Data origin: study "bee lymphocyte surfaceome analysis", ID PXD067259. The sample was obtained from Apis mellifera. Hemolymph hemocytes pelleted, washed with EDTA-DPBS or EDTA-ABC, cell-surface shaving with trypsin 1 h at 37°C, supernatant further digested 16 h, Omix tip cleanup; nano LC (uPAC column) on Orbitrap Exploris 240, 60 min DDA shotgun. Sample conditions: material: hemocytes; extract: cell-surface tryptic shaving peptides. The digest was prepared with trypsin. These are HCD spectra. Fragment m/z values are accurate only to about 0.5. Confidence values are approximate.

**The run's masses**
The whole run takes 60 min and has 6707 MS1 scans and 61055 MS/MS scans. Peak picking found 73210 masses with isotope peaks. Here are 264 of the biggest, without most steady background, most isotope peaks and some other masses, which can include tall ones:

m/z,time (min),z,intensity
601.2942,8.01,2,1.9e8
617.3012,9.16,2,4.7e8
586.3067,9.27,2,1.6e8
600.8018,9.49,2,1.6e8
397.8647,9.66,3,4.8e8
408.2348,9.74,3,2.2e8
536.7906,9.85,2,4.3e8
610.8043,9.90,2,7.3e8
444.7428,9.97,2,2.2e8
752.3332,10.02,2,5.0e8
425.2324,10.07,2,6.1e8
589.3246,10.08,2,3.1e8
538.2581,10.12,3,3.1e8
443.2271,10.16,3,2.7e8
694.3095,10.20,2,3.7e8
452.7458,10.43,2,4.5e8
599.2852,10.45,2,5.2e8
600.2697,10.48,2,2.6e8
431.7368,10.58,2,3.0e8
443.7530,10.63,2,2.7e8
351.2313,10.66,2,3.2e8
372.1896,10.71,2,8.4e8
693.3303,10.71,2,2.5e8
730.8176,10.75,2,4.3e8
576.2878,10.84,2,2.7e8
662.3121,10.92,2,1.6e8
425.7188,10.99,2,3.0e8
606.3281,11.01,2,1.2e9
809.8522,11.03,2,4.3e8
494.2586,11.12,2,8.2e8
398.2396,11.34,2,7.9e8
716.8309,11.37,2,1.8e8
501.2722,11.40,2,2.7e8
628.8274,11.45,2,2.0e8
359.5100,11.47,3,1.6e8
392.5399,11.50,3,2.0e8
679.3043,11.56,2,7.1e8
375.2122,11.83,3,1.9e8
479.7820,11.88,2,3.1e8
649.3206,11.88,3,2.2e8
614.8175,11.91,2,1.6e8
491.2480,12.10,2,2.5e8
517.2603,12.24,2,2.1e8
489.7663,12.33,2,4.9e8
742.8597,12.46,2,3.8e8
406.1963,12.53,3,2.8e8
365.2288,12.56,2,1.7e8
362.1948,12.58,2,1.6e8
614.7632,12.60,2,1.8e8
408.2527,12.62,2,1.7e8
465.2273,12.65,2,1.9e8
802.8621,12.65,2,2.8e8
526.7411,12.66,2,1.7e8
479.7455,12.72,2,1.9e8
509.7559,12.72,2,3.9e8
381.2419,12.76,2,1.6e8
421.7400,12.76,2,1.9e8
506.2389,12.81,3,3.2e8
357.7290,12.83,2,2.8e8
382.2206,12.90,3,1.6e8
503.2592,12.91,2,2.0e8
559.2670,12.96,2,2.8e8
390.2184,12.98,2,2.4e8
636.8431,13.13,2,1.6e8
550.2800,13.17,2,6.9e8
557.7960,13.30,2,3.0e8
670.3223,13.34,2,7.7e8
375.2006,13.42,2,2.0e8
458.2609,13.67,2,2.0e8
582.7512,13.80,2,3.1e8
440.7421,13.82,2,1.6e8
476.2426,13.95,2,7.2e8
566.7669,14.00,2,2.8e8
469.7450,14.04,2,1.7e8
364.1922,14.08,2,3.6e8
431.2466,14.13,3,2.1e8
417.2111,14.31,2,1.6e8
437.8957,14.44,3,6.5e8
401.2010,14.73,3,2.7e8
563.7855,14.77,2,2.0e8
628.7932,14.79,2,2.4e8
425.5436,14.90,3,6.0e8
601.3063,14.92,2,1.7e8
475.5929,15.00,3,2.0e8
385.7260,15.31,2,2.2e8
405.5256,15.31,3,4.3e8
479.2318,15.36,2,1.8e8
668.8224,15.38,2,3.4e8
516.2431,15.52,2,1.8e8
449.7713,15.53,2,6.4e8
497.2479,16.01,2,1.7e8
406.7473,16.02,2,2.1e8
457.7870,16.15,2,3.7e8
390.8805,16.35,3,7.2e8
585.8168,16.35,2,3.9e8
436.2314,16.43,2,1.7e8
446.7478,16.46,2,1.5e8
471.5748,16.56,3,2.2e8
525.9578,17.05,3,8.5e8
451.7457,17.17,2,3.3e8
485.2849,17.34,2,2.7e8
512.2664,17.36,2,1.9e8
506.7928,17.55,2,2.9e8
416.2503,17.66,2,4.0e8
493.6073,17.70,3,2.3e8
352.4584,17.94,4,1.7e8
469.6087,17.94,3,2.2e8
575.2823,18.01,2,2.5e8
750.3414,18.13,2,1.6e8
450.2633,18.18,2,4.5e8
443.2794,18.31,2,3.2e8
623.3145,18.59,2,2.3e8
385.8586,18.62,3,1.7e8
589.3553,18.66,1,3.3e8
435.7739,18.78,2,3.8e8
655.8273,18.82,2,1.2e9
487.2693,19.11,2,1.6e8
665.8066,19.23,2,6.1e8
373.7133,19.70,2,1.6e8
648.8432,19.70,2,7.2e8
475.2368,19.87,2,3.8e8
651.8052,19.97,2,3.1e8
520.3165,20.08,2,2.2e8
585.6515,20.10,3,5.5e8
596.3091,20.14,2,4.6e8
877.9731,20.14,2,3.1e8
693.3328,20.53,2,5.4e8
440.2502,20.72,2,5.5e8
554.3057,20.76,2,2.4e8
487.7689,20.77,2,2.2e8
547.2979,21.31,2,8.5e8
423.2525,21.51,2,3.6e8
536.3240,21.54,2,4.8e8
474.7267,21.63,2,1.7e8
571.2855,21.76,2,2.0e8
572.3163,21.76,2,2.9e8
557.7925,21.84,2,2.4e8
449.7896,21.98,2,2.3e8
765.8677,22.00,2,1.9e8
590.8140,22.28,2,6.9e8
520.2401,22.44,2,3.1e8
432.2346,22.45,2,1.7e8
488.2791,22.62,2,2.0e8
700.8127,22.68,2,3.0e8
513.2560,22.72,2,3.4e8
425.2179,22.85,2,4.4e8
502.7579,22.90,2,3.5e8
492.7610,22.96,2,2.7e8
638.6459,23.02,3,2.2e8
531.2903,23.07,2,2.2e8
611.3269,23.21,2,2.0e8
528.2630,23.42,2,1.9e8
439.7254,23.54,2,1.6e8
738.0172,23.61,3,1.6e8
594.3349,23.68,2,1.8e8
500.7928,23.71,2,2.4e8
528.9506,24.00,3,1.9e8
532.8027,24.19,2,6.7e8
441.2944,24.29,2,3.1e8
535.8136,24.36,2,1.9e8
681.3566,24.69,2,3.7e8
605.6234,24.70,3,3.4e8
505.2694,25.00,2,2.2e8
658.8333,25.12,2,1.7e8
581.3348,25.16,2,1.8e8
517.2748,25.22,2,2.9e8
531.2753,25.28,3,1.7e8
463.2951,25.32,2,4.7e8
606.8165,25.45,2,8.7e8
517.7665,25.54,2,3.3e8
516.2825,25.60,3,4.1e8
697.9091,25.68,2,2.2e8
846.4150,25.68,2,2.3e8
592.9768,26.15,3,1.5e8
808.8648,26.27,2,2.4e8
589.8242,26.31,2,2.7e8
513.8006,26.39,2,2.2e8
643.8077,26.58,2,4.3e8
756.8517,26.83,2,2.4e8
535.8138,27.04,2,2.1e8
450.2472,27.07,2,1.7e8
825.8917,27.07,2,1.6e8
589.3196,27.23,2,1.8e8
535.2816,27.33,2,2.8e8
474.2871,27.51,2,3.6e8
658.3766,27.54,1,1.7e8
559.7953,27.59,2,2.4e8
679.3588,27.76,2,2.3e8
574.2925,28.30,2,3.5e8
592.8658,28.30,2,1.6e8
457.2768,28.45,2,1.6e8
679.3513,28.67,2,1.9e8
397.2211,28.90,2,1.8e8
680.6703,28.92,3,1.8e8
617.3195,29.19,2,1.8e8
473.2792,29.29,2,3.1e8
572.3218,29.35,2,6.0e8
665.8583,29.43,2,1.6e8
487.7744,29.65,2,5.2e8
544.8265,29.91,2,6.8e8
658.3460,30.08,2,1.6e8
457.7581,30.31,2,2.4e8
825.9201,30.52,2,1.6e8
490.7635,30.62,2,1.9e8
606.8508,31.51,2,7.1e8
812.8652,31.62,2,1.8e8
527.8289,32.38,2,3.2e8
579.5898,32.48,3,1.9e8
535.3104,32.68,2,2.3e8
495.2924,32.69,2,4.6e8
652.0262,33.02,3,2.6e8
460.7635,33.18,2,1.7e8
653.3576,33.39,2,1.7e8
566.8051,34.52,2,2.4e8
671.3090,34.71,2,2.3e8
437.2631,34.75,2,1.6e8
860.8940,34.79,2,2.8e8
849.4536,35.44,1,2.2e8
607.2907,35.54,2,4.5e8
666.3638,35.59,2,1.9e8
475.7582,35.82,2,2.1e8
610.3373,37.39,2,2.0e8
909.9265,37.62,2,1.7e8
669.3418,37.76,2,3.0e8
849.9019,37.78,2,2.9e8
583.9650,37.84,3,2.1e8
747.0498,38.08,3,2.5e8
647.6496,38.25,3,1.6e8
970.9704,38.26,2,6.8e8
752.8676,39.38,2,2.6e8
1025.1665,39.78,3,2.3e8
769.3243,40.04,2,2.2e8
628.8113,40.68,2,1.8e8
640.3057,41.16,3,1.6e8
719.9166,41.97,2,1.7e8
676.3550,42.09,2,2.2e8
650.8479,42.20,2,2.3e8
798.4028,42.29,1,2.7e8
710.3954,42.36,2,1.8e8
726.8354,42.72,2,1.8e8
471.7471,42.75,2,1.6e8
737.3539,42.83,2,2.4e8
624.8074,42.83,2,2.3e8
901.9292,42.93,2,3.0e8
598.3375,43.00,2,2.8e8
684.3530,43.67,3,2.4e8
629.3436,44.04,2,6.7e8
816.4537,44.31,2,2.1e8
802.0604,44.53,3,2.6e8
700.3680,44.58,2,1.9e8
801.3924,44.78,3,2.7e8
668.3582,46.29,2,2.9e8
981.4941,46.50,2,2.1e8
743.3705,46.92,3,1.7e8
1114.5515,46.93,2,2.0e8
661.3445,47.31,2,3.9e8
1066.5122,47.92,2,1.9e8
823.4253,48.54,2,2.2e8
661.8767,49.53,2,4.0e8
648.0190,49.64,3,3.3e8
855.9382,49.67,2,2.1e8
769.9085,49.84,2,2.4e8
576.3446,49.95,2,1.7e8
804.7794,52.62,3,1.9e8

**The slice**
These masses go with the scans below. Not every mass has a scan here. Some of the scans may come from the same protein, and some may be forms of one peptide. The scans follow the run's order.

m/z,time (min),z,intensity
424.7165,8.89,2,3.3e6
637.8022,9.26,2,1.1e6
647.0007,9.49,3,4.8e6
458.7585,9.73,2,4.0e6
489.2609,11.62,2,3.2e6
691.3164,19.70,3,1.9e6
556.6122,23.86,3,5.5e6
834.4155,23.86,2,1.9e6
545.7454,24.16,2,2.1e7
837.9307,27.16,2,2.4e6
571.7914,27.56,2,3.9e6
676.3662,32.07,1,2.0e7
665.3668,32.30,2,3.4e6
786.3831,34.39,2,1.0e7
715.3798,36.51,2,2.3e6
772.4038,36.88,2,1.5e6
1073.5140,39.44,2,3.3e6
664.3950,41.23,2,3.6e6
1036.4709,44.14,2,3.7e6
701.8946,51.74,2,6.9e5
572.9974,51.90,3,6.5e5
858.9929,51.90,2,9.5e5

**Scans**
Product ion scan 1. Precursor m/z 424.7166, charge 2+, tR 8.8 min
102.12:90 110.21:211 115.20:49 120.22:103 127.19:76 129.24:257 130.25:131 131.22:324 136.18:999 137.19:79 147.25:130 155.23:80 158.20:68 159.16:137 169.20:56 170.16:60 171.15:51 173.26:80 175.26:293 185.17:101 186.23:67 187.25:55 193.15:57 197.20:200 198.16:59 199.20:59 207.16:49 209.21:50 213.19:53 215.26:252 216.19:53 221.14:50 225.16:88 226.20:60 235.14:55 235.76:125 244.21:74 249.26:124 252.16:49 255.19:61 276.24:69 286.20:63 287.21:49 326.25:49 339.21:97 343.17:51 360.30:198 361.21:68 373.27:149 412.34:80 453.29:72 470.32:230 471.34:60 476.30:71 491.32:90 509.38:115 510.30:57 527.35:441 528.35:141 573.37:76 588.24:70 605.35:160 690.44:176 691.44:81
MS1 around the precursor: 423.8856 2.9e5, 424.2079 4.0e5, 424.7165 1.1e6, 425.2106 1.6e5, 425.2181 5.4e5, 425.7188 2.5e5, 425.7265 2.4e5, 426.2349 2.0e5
Identified fragments: a2 131.22 | imm Y 136.18 | y1-NH3 158.20 | b2 159.16 | y1 175.26 | y4 2+ 235.76 | y2 276.24 | y3 373.27 | y4-NH3 453.29 | y4 470.32 | y4 isotope 471.34 | b5 476.30 | y5-H2O 509.38 | y5 527.35 | y5 isotope 528.35 | b6 573.37 | y6 690.44 | y6 isotope 691.44
Ranking:
  SAYGPPTR - very strong, 99%
From: Serine-arginine protein 55 isoform X15 (LOC408309, A0A7M7LS47)

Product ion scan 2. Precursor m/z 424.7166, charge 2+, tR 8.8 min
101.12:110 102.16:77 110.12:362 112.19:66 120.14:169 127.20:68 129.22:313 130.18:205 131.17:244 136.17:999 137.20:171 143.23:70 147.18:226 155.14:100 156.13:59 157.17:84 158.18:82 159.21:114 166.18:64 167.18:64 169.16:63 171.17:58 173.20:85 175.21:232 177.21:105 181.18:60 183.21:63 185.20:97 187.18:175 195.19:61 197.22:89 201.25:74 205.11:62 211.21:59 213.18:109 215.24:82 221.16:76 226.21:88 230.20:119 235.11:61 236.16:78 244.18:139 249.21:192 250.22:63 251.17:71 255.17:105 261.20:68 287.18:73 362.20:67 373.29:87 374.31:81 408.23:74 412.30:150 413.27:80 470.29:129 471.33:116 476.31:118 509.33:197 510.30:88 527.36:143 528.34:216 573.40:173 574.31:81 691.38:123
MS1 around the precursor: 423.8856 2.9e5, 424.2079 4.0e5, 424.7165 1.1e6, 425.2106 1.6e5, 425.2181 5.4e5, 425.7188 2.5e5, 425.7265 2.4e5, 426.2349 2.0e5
The same precursor as scan 1 and at about the same time. The peaks in common include that scan's b2, b5, b6, y1, y3, y4 and y5.
Identified fragments: a2 131.17 | imm Y 136.17 | y1-H2O 157.17 | b2 159.21 | y1 175.21 | y3 373.29 | y4 470.29 | b5 476.31 | y5-H2O 509.33 | y5 527.36 | b6 573.40 | b6 isotope 574.31
Ranking:
  SAYGPPTR - very strong, 98%
From: Serine-arginine protein 55 isoform X15 (LOC408309, A0A7M7LS47)

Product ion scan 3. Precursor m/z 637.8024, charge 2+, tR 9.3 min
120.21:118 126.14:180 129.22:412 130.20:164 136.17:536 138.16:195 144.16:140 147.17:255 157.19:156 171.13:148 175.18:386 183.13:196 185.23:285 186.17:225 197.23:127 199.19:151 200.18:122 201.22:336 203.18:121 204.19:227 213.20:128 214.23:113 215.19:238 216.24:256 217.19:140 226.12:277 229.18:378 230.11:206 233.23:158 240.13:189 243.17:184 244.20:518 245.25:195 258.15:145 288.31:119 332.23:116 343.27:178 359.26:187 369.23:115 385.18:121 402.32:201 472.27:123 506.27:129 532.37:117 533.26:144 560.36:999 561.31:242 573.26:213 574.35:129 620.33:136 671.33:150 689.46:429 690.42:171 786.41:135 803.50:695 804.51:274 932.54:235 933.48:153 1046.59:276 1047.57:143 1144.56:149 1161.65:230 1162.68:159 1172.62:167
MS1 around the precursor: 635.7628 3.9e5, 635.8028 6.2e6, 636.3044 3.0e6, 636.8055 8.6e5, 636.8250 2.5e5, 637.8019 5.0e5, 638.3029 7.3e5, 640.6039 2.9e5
Identified fragments: y1-H2O 157.19 | y1 175.18 | a2 201.22 | b2 229.18 | y2 288.31 | b3 343.27 | y3 402.32 | b4 472.27 | y5 560.36 | y5 isotope 561.31 | y6 689.46 | y6 isotope 690.42 | y7 803.50 | y7 isotope 804.51 | y8 932.54 | y8 isotope 933.48 | y9 1046.59 | y9 isotope 1047.57 | y10-NH3 1144.56 | y10 1161.65 | y10 isotope 1162.68
Ranking:
  LDNENEGTNLR - very strong, 99%
From: Telomere-associated protein RIF1-like (LOC100577739, A0A7M7MUA6)

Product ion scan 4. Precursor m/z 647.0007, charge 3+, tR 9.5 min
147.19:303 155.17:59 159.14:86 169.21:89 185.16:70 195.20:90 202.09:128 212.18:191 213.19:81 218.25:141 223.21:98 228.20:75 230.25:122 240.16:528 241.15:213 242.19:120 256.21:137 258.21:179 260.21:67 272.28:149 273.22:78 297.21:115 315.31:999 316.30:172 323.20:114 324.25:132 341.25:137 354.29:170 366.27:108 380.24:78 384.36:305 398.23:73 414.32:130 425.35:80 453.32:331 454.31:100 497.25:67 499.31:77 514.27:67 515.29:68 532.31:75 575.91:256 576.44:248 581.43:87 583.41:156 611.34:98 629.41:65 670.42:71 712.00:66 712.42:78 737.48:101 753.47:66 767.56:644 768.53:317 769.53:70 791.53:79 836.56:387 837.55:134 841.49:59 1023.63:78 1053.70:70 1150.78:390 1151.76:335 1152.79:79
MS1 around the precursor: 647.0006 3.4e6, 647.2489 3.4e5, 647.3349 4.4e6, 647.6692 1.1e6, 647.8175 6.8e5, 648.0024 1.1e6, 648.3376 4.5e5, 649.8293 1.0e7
Identified fragments: y1 147.19 | y2 218.25 | a2 230.25 | b2-H2O 240.16 | b2 258.21 | y3-H2O 297.21 | y3 315.31 | b3-H2O 341.25 | y12 3+ or y8 2+ 384.36 | b4-H2O 398.23 | y4 414.32 | b5-H2O 499.31 | y12 2+ 575.91 | y13 2+ 611.34 | y7 670.42 | y15 2+ 712.00 | y16-H2O 2+ 753.47 | y8 767.56 | y8 isotope 768.53 | y18 2+ 841.49 | y11 1053.70 | y12 1150.78 | y12 isotope 1151.76
Ranking:
  EQTGTSNAPGTKPGAQVPAK - very strong, 99%
From: V-type proton ATPase subunit H isoform X1 (409055, A0A7M7GF80)

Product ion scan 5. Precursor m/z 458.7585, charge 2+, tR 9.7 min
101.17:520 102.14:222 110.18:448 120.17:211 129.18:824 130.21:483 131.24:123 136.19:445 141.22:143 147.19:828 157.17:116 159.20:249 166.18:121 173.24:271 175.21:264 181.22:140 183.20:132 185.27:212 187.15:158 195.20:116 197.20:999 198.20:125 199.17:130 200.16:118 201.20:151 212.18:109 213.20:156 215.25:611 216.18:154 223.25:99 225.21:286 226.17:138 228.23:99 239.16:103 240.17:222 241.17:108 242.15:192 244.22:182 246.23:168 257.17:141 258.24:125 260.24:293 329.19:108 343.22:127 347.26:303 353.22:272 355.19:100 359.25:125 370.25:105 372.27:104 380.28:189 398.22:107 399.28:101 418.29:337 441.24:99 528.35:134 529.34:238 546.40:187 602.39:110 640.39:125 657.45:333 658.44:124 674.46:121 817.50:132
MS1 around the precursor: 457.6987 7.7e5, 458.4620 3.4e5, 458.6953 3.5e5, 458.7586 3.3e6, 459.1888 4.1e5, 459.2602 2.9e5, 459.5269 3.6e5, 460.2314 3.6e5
Identified fragments: y1-H2O 129.18 | y1 147.19 | a2 159.20 | b2 187.15 | y2-H2O 242.15 | y2 260.24 | y3 359.25 | y5 602.39 | b6-NH3 640.39 | b6 657.45 | b6 isotope 658.44 | y7 817.50
Ranking:
  VSQDQVLK - strong, 95%
From: Telomere-associated protein RIF1-like (LOC100577739, A0A7M7MUA6)

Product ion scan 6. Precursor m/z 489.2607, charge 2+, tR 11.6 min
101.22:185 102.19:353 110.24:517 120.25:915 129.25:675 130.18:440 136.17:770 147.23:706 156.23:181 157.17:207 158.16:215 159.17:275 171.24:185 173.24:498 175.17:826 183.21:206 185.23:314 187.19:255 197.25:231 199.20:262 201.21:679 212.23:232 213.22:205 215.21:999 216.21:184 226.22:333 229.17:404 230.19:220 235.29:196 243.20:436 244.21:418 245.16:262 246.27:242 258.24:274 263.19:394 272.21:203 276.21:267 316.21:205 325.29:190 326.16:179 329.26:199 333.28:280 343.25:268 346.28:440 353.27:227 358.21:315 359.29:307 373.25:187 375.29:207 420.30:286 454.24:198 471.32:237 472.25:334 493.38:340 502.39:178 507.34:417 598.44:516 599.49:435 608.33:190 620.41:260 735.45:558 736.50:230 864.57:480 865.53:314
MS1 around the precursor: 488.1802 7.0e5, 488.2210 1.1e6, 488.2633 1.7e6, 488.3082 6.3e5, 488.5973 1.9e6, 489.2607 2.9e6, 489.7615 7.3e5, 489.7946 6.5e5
Identified fragments: y1-H2O 129.25 | y1 147.23 | a2 215.21 | b2 243.20 | y2 246.27 | y3-NH3 316.21 | y3 333.28 | b3 358.21 | y4 420.30 | b4 471.32 | y5 507.34 | y6 620.41 | y7 735.45 | y7 isotope 736.50 | y8 864.57 | y8 isotope 865.53
Ranking:
  IEDISSSVK - very strong, 99%
From: Telomere-associated protein RIF1-like (LOC100577739, A0A7M7MUA6)

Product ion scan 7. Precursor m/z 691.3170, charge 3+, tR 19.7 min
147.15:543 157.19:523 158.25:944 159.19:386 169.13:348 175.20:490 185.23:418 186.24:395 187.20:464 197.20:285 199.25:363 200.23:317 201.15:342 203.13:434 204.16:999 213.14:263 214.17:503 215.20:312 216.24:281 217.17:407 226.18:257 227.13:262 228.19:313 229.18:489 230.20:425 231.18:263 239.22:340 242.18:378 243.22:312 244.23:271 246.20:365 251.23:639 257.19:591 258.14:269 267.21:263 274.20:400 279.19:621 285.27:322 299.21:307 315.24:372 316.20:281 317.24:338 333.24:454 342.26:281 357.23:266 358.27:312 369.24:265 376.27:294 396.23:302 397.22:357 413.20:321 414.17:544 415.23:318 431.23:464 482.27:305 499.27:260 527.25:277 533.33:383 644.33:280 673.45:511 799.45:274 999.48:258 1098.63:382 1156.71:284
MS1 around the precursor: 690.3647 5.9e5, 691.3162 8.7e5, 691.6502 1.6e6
Identified fragments: y1 147.15 | a2 175.20 | b2 203.13 | y2 204.16 | y5 2+ 267.21 | b3 317.24 | y3 333.24 | b4-H2O 413.20 | b4 431.23 | b5-NH3 527.25 | y5 533.33 | y7 799.45 | y10 1156.71
Ranking:
  SDNNIQIMNQDHESIEGK - very strong, 99%
From: Telomere-associated protein RIF1-like (LOC100577739, A0A7M7MUA6)

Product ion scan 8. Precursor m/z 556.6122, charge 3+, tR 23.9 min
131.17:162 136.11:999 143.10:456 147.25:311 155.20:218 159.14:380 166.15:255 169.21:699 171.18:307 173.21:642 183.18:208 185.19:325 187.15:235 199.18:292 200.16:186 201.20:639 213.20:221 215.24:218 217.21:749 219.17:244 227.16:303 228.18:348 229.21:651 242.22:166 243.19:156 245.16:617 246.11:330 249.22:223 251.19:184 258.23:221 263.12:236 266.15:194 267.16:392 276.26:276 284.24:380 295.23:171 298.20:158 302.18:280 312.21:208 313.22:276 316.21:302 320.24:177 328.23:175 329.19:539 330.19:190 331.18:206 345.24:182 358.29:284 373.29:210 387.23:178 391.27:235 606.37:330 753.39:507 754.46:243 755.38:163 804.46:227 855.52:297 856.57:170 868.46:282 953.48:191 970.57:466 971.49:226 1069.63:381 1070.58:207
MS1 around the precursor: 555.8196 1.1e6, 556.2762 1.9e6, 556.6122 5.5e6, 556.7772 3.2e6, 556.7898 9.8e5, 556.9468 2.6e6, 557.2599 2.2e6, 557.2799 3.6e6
Identified fragments: b2 143.10 | y1 147.25 | y2 284.24 | y5 2+ 328.23 | b4 387.23 | y7 855.52 | y7 isotope 856.57 | y8-NH3 953.48 | y8 970.57 | y8 isotope 971.49 | y9 1069.63 | y9 isotope 1070.58
Ranking:
  AAEDIVVDSINQEHK - strong, 90%
From: alpha-1,2-Mannosidase (LOC413579, A0A7M7MTG9)

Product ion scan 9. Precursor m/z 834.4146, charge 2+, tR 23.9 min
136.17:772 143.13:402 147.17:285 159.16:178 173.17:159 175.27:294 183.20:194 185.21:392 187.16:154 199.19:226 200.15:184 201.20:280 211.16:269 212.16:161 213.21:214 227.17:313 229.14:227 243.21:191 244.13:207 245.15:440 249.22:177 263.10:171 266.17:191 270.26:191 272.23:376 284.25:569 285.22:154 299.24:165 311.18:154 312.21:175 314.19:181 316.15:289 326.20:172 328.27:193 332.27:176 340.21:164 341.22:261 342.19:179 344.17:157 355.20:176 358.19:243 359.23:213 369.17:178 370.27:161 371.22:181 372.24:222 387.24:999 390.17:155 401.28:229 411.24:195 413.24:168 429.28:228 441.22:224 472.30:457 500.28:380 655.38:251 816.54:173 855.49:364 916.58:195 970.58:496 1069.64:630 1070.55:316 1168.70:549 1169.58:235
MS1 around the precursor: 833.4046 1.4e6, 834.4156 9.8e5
Same neutral mass as scan 8, in a different charge state and at about the same time. Shared peaks include scan 8's b2, b4, y1, y2, y7, y8 and y9.
Identified fragments: b2 143.13 | y1 147.17 | a3 244.13 | y2-H2O 266.17 | b3 272.23 | y2 284.25 | b4-H2O 369.17 | b4 387.24 | y3 413.24 | a5 472.30 | b5 500.28 | y5 655.38 | y7 855.49 | y8 970.58 | y9 1069.64 | y9 isotope 1070.55 | y10 1168.70 | y10 isotope 1169.58
Ranking:
  AAEDIVVDSINQEHK - very strong, 99%
From: alpha-1,2-Mannosidase (LOC413579, A0A7M7MTG9)

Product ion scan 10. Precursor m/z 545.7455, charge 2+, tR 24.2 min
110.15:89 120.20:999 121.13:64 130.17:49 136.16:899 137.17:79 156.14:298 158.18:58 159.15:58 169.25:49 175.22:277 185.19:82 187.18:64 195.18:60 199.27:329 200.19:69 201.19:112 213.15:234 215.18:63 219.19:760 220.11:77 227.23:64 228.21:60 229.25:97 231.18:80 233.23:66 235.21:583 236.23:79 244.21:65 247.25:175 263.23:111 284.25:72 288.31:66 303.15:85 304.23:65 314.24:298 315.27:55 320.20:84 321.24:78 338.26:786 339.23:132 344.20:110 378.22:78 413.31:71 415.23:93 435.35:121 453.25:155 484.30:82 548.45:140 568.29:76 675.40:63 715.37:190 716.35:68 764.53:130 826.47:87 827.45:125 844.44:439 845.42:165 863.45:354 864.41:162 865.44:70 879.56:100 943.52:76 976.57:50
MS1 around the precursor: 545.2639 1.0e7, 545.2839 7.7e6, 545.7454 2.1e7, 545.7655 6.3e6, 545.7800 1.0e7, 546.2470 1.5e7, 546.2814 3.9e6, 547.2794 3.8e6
Identified fragments: imm Y 136.16 | y1-NH3 158.18 | y1 175.22 | a2 219.19 | b2-H2O 229.25 | b2 247.25 | y2-H2O 320.20 | y2 338.26 | y3-H2O 435.35 | y3 453.25 | y4 568.29 | y5 715.37 | y5 isotope 716.35 | y6-H2O 826.47 | y6-NH3 827.45 | y6 844.44 | y6 isotope 845.42 | y7 943.52
Ranking:
  FVEFDDYR - very strong, 99%
From: Serine-arginine protein 55 isoform X15 (LOC408309, A0A7M7LS47)

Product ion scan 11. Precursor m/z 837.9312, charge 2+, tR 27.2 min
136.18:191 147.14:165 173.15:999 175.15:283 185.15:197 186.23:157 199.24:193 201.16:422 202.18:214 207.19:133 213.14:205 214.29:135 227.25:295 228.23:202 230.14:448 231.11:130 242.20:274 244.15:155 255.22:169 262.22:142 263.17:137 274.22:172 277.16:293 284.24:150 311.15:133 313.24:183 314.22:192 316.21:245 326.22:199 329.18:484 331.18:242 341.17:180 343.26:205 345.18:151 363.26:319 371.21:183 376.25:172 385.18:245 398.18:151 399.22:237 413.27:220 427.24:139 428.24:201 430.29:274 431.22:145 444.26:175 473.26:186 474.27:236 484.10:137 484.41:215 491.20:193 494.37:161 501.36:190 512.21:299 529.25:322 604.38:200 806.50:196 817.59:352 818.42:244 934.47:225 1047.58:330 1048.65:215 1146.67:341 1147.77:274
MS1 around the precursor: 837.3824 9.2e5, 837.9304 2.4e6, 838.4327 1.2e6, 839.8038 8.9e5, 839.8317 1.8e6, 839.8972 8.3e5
Identified fragments: y1 147.14 | a2 173.15 | b2 201.16 | y2-H2O 244.15 | y2 262.22 | b3 316.21 | y3-H2O 345.18 | y3 363.26 | b4-NH3 413.27 | b4 430.29 | y4-H2O 473.26 | y4-NH3 474.27 | y4 491.20 | a5 501.36 | b5-NH3 512.21 | b5 529.25 | y5 604.38 | y7 806.50 | y8 934.47 | y9 1047.58 | y9 isotope 1048.65 | y10 1146.67 | y10 isotope 1147.77
Ranking:
  SIDNVVIQSDIQTDK - very strong, 99%
From: Telomere-associated protein RIF1-like (LOC100577739, A0A7M7MUA6)

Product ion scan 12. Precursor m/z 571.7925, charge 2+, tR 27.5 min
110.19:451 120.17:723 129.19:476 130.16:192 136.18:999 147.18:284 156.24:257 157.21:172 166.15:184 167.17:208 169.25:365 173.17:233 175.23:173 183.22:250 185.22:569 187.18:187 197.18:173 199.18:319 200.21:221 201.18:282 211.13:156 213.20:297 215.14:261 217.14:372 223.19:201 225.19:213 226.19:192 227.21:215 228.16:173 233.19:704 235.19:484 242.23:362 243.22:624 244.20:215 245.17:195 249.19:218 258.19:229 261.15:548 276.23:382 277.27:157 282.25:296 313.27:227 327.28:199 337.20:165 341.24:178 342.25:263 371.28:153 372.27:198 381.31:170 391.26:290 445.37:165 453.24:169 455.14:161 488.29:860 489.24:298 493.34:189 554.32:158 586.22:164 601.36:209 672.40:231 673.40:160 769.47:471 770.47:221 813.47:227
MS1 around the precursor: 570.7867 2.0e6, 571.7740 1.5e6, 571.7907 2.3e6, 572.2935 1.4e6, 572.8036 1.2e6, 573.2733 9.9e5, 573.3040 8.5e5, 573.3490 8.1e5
Identified fragments: y1-H2O 129.19 | y1 147.18 | a2 233.19 | b2-H2O 243.22 | y2-H2O 258.19 | b2 261.15 | y2 276.23 | y3 391.26 | b4-H2O 453.24 | y4 488.29 | y4 isotope 489.24 | y5 601.36 | y6 672.40 | y7 769.47 | y7 isotope 770.47
Ranking:
  EMIPALPDEK - very strong, 99%
From: V-type proton ATPase subunit H isoform X1 (409055, A0A7M7GF80)

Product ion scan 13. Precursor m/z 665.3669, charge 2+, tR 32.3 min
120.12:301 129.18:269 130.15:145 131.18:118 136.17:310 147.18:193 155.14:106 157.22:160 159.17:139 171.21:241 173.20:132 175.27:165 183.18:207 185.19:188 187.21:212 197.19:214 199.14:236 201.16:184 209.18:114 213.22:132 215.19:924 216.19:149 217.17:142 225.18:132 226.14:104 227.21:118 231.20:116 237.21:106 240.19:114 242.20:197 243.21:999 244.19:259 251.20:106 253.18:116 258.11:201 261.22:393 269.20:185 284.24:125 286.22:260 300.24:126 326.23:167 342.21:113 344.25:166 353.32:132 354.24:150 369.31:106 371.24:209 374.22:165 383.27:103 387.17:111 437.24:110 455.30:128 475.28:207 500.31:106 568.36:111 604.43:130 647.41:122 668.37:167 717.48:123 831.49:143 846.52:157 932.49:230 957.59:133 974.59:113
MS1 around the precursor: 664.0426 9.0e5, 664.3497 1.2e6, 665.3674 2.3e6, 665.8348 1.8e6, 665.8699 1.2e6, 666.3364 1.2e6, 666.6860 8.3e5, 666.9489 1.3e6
Identified fragments: y1-H2O 129.18 | y1 147.18 | a2 215.19 | b2-H2O 225.18 | b2 243.21 | y2 261.22 | y3 374.22 | y4 475.28 | y5 604.43 | y6 717.48 | y7 846.52 | y8 974.59
Ranking:
  IEIQELETINK - very strong, 99%
From: Telomere-associated protein RIF1-like (LOC100577739, A0A7M7MUA6)

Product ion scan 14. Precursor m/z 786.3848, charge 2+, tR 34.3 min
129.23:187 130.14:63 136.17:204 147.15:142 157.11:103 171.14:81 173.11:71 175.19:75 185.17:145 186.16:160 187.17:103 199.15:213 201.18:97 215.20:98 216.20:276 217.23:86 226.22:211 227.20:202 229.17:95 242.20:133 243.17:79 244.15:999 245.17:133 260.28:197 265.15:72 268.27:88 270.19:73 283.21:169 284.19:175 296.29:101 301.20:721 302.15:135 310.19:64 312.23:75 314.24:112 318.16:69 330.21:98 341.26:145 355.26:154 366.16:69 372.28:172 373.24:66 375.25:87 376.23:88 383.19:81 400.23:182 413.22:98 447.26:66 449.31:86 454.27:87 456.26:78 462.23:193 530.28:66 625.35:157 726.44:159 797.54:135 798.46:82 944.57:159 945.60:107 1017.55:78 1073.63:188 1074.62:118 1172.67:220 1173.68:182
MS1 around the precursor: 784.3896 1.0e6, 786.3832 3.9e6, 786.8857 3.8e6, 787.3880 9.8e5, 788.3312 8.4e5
Identified fragments: y1-H2O 129.23 | imm Y 136.17 | y1 147.15 | a2 216.20 | b2-H2O 226.22 | y2-H2O 242.20 | b2 244.15 | y2 260.28 | b3-H2O 283.21 | b3-NH3 284.19 | b3 301.20 | a4 372.28 | y3 375.25 | b4-NH3 383.19 | b4 400.23 | y4 462.23 | y5 625.35 | y6 726.44 | y7 797.54 | y7 isotope 798.46 | y8 944.57 | y8 isotope 945.60 | y9 1073.63 | y9 isotope 1074.62 | y10 1172.67 | y10 isotope 1173.68
Ranking:
  NEGVVEFATYSDLK - very strong, 99%
From: Serine-arginine protein 55 isoform X15 (LOC408309, A0A7M7LS47)

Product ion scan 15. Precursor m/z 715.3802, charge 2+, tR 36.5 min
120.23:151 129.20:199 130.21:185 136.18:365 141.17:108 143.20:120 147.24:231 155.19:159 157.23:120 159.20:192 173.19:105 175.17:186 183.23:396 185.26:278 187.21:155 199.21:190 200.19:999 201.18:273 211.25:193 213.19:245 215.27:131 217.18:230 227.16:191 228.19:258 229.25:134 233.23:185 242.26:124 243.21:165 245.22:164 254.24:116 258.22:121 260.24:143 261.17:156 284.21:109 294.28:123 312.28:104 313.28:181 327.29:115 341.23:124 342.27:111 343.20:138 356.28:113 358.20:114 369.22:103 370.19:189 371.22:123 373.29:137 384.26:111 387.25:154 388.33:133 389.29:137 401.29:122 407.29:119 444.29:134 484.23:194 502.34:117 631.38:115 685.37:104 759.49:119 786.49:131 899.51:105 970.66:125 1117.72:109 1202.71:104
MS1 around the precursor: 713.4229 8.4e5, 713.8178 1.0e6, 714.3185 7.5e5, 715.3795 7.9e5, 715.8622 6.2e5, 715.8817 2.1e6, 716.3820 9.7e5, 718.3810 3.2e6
Identified fragments: y1-H2O 129.20 | y1 147.24 | a2 200.19 | b2-NH3 211.25 | b2 228.19 | y2-H2O 242.26 | y2-NH3 243.21 | y2 260.24 | b3 343.20 | y3-NH3 356.28 | y3 373.29 | b4 444.29 | y4 502.34 | y5 631.38 | y6 759.49 | y10 1202.71
Ranking:
  NLDTNIQEELLK - very strong, 99%
From: Telomere-associated protein RIF1-like (LOC100577739, A0A7M7MUA6)

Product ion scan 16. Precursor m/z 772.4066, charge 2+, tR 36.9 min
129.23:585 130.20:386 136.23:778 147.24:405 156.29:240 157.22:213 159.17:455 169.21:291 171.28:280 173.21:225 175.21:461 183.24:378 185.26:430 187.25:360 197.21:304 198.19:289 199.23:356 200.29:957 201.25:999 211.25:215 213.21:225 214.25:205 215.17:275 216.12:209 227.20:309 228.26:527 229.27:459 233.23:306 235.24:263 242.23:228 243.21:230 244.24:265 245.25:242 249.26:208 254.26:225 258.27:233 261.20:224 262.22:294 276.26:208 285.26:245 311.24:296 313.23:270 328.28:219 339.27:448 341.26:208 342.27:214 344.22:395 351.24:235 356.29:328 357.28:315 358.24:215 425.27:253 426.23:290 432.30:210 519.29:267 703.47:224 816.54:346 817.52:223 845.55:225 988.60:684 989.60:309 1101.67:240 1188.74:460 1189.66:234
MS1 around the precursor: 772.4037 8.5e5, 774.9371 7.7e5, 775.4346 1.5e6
Identified fragments: y1 175.21 | a2 200.29 | b2-NH3 211.25 | b2 228.26 | a3 328.28 | b3-NH3 339.27 | b3 356.29 | b4-H2O 425.27 | b4-NH3 426.23 | y6 703.47 | y7 816.54 | y7 isotope 817.52 | y9 988.60 | y9 isotope 989.60 | y10 1101.67 | y11 1188.74 | y11 isotope 1189.66
Ranking:
  NIQSIGDLAQLSER - very strong, 99%
From: Telomere-associated protein RIF1-like (LOC100577739, A0A7M7MUA6)

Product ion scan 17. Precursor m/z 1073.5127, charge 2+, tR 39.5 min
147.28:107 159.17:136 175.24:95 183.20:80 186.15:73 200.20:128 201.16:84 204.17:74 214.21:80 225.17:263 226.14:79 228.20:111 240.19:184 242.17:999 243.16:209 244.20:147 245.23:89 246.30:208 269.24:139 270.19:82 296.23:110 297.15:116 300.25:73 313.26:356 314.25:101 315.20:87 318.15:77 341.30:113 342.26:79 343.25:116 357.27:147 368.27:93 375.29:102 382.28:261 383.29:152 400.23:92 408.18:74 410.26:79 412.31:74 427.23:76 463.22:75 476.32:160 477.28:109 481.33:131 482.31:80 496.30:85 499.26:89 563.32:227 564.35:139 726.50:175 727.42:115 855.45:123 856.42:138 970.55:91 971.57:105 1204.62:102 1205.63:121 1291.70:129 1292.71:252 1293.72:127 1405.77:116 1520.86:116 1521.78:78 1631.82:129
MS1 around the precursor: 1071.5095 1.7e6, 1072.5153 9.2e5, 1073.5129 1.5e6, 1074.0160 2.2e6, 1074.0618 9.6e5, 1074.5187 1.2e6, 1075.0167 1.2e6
Identified fragments: y1 147.28 | a2 214.21 | b2-NH3 225.17 | y2-H2O 228.20 | b2 242.17 | y2 246.30 | b3-NH3 296.23 | b3 313.26 | y3-H2O 357.27 | y3 375.29 | b4-H2O 382.28 | b4 400.23 | y4 476.32 | b5-H2O 481.33 | b5 499.26 | y5 563.32 | y6 726.50 | y7 or b8 855.45 | y8 970.55 | y10 1204.62 | b12 or y11 1291.70
Ranking:
  LQASVQDLSSFDEYSTEVK - very strong, 99%
From: V-type proton ATPase subunit H isoform X1 (409055, A0A7M7GF80)

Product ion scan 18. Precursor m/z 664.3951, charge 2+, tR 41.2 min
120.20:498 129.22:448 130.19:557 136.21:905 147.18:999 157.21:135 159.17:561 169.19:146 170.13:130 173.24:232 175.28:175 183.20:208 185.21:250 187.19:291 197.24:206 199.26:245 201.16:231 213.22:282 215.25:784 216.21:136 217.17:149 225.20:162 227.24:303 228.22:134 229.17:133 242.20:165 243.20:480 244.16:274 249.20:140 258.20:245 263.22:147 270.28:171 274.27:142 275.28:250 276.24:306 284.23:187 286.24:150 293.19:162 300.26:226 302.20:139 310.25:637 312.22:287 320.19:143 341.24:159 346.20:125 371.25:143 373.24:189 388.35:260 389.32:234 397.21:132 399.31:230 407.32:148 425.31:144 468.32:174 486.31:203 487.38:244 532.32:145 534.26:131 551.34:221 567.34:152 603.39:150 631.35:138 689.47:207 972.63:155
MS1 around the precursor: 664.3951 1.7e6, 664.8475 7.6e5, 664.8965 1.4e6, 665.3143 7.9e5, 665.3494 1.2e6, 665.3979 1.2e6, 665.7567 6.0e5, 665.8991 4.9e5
Identified fragments: y1-H2O 129.22 | y1-NH3 130.19 | y1 147.18 | a2 215.25 | b2-H2O 225.20 | b2 243.20 | y2-NH3 258.20 | y2 275.28 | y3-NH3 371.25 | y3 388.35 | b4-H2O 425.31 | y4 487.38 | y9 972.63
Ranking:
  ELISVDAIVIQK - very strong, 99%
From: Large ribosomal subunit protein bL21m (LOC725201, A0A7M7FZ82)

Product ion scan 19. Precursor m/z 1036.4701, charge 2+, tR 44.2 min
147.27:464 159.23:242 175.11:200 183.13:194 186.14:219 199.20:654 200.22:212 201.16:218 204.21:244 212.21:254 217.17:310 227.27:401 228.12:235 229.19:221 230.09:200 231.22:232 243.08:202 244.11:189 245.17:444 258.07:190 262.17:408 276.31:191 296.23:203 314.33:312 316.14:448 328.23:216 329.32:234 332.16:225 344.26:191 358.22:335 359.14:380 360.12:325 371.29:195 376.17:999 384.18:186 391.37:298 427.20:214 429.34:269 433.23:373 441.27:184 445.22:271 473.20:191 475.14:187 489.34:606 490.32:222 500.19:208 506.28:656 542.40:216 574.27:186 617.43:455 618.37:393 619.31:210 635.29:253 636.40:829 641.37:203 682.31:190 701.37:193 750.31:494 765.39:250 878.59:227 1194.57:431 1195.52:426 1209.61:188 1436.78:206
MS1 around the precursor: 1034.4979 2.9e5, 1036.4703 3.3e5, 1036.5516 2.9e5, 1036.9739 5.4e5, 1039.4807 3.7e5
Identified fragments: y1 147.27 | y2-NH3 245.17 | y2 262.17 | b2 276.31 | y3-H2O 358.22 | y3 376.17 | b3 391.37 | y4 489.34 | y4 isotope 490.32 | b4 506.28 | b5 635.29 | y5 636.40 | b6 750.31 | y6 765.39 | y7 878.59 | b10 1194.57 | y10 1209.61 | b12 1436.78
Ranking:
  KFDDEDITDDIEFLNDK - very strong, 99%
From: V-type proton ATPase subunit H isoform X1 (409055, A0A7M7GF80)

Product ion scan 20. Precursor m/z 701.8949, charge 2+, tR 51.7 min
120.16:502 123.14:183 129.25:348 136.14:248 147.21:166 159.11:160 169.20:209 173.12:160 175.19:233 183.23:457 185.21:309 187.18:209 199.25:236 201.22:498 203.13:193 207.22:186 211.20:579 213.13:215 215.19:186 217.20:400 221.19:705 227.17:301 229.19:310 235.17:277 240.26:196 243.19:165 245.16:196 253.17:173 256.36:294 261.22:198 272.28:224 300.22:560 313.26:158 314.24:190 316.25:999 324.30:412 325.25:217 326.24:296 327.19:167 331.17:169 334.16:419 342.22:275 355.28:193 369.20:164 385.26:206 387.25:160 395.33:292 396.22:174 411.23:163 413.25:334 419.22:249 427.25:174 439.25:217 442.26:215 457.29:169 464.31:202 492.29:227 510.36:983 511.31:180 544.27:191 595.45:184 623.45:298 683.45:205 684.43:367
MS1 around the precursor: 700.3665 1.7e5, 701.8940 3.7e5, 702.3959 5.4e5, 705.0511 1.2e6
Identified fragments: none
Ranking: no peptide assigned

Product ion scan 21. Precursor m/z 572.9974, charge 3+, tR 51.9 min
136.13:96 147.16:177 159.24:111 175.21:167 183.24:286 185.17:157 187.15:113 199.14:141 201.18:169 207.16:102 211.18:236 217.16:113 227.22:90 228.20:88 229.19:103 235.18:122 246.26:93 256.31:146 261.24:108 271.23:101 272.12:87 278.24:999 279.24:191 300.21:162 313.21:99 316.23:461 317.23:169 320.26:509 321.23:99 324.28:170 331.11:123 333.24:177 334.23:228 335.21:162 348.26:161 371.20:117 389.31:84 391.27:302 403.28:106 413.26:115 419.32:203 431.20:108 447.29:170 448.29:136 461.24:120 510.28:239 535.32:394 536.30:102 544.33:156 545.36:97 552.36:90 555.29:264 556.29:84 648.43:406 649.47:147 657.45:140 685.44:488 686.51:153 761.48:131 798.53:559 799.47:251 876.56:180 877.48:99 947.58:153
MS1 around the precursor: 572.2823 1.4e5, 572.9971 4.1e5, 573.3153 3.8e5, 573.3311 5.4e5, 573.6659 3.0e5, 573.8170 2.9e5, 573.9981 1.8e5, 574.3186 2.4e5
Identified fragments: y1 147.16 | a2 207.16 | b2-H2O 217.16 | y2-NH3 229.19 | b2 235.18 | y2 246.26 | b3-H2O or y3-NH3 316.23 | y3 333.24 | b3 334.23 | a4 419.32 | b4 447.29 | y4 448.29 | y5 535.32 | y5 isotope 536.30 | b5 544.33 | y6 648.43 | y6 isotope 649.47 | b6 657.45 | y7 761.48 | y8 876.56 | y8 isotope 877.48 | y9 947.58
Ranking:
  FSVIPILADILSDSVK - very strong, 99%
From: V-type proton ATPase subunit H isoform X1 (409055, A0A7M7GF80)

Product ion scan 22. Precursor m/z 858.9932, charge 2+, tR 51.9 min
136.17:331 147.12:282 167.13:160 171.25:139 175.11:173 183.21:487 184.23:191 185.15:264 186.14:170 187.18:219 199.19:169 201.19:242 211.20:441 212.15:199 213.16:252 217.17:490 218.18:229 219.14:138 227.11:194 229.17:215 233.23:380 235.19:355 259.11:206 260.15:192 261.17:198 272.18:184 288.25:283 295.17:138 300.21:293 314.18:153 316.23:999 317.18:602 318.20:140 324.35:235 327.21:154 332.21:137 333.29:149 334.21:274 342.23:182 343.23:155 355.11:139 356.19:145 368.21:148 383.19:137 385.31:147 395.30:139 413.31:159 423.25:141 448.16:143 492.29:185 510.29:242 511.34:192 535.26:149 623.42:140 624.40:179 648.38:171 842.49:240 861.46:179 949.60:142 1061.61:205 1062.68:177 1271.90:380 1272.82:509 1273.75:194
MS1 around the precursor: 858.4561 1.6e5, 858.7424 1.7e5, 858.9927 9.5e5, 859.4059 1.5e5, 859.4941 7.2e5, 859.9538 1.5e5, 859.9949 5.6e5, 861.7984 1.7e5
Same neutral mass as scan 21, at another charge and at about the same time. Shared peaks include scan 21's b2, b3, y1, y3, y4, y5 and y6.
Identified fragments: y1 147.12 | b2-H2O 217.17 | y2-NH3 229.17 | b2 235.19 | b3-H2O 316.23 | y3 333.29 | b3 334.21 | y4 448.16 | y5 535.26 | y6 648.38
Ranking:
  FSVIPILADILSDSVK - strong, 90%
From: V-type proton ATPase subunit H isoform X1 (409055, A0A7M7GF80)

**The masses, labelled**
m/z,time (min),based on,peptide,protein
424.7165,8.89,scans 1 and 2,SAYGPPTR,Serine-arginine protein 55 isoform X15 (A0A7M7LS47)
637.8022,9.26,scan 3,LDNENEGTNLR,Telomere-associated protein RIF1-like (A0A7M7MUA6)
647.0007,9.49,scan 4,EQTGTSNAPGTKPGAQVPAK,V-type proton ATPase subunit H isoform X1 (A0A7M7GF80)
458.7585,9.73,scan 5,VSQDQVLK,Telomere-associated protein RIF1-like (A0A7M7MUA6)
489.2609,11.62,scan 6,IEDISSSVK,Telomere-associated protein RIF1-like (A0A7M7MUA6)
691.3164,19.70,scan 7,SDNNIQIMNQDHESIEGK,Telomere-associated protein RIF1-like (A0A7M7MUA6)
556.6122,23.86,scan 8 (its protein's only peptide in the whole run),AAEDIVVDSINQEHK,"alpha-1,2-Mannosidase (A0A7M7MTG9) (rests on one peptide)"
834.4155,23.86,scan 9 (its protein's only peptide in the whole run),AAEDIVVDSINQEHK,"alpha-1,2-Mannosidase (A0A7M7MTG9) (rests on one peptide)"
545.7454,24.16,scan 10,FVEFDDYR,Serine-arginine protein 55 isoform X15 (A0A7M7LS47)
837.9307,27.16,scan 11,SIDNVVIQSDIQTDK,Telomere-associated protein RIF1-like (A0A7M7MUA6)
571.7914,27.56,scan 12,EMIPALPDEK,V-type proton ATPase subunit H isoform X1 (A0A7M7GF80)
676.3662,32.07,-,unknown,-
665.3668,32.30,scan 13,IEIQELETINK,Telomere-associated protein RIF1-like (A0A7M7MUA6)
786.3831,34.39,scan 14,NEGVVEFATYSDLK,Serine-arginine protein 55 isoform X15 (A0A7M7LS47)
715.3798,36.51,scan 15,NLDTNIQEELLK,Telomere-associated protein RIF1-like (A0A7M7MUA6)
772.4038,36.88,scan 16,NIQSIGDLAQLSER,Telomere-associated protein RIF1-like (A0A7M7MUA6)
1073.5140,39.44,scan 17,LQASVQDLSSFDEYSTEVK,V-type proton ATPase subunit H isoform X1 (A0A7M7GF80)
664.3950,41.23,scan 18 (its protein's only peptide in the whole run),ELISVDAIVIQK,Large ribosomal subunit protein bL21m (A0A7M7FZ82) (rests on one peptide)
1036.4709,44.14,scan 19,KFDDEDITDDIEFLNDK,V-type proton ATPase subunit H isoform X1 (A0A7M7GF80)
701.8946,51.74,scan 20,unknown,-
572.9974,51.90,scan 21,FSVIPILADILSDSVK,V-type proton ATPase subunit H isoform X1 (A0A7M7GF80)
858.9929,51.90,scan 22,FSVIPILADILSDSVK,V-type proton ATPase subunit H isoform X1 (A0A7M7GF80)

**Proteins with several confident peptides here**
- Scans 1, 2, 10 and 14: 3 peptides of Serine-arginine protein 55 isoform X15 (LOC408309, A0A7M7LS47). These scans cover residues 41-48, 97-104 and 144-157 of its 353 residues.
- Scans 3, 5, 6, 7, 11, 13, 15 and 16: 8 peptides of Telomere-associated protein RIF1-like (LOC100577739, A0A7M7MUA6). These scans cover residues 1048-1058, 1121-1132, 1221-1231, 1502-1519, 1557-1565, 1775-1789, 2201-2214 and 2276-2283 of its 2671 residues.
- Scans 4, 12, 17, 19, 21 and 22: 5 peptides of V-type proton ATPase subunit H isoform X1 (409055, A0A7M7GF80). These scans cover residues 9-18, 285-300, 347-382 and 496-515 of its 516 residues.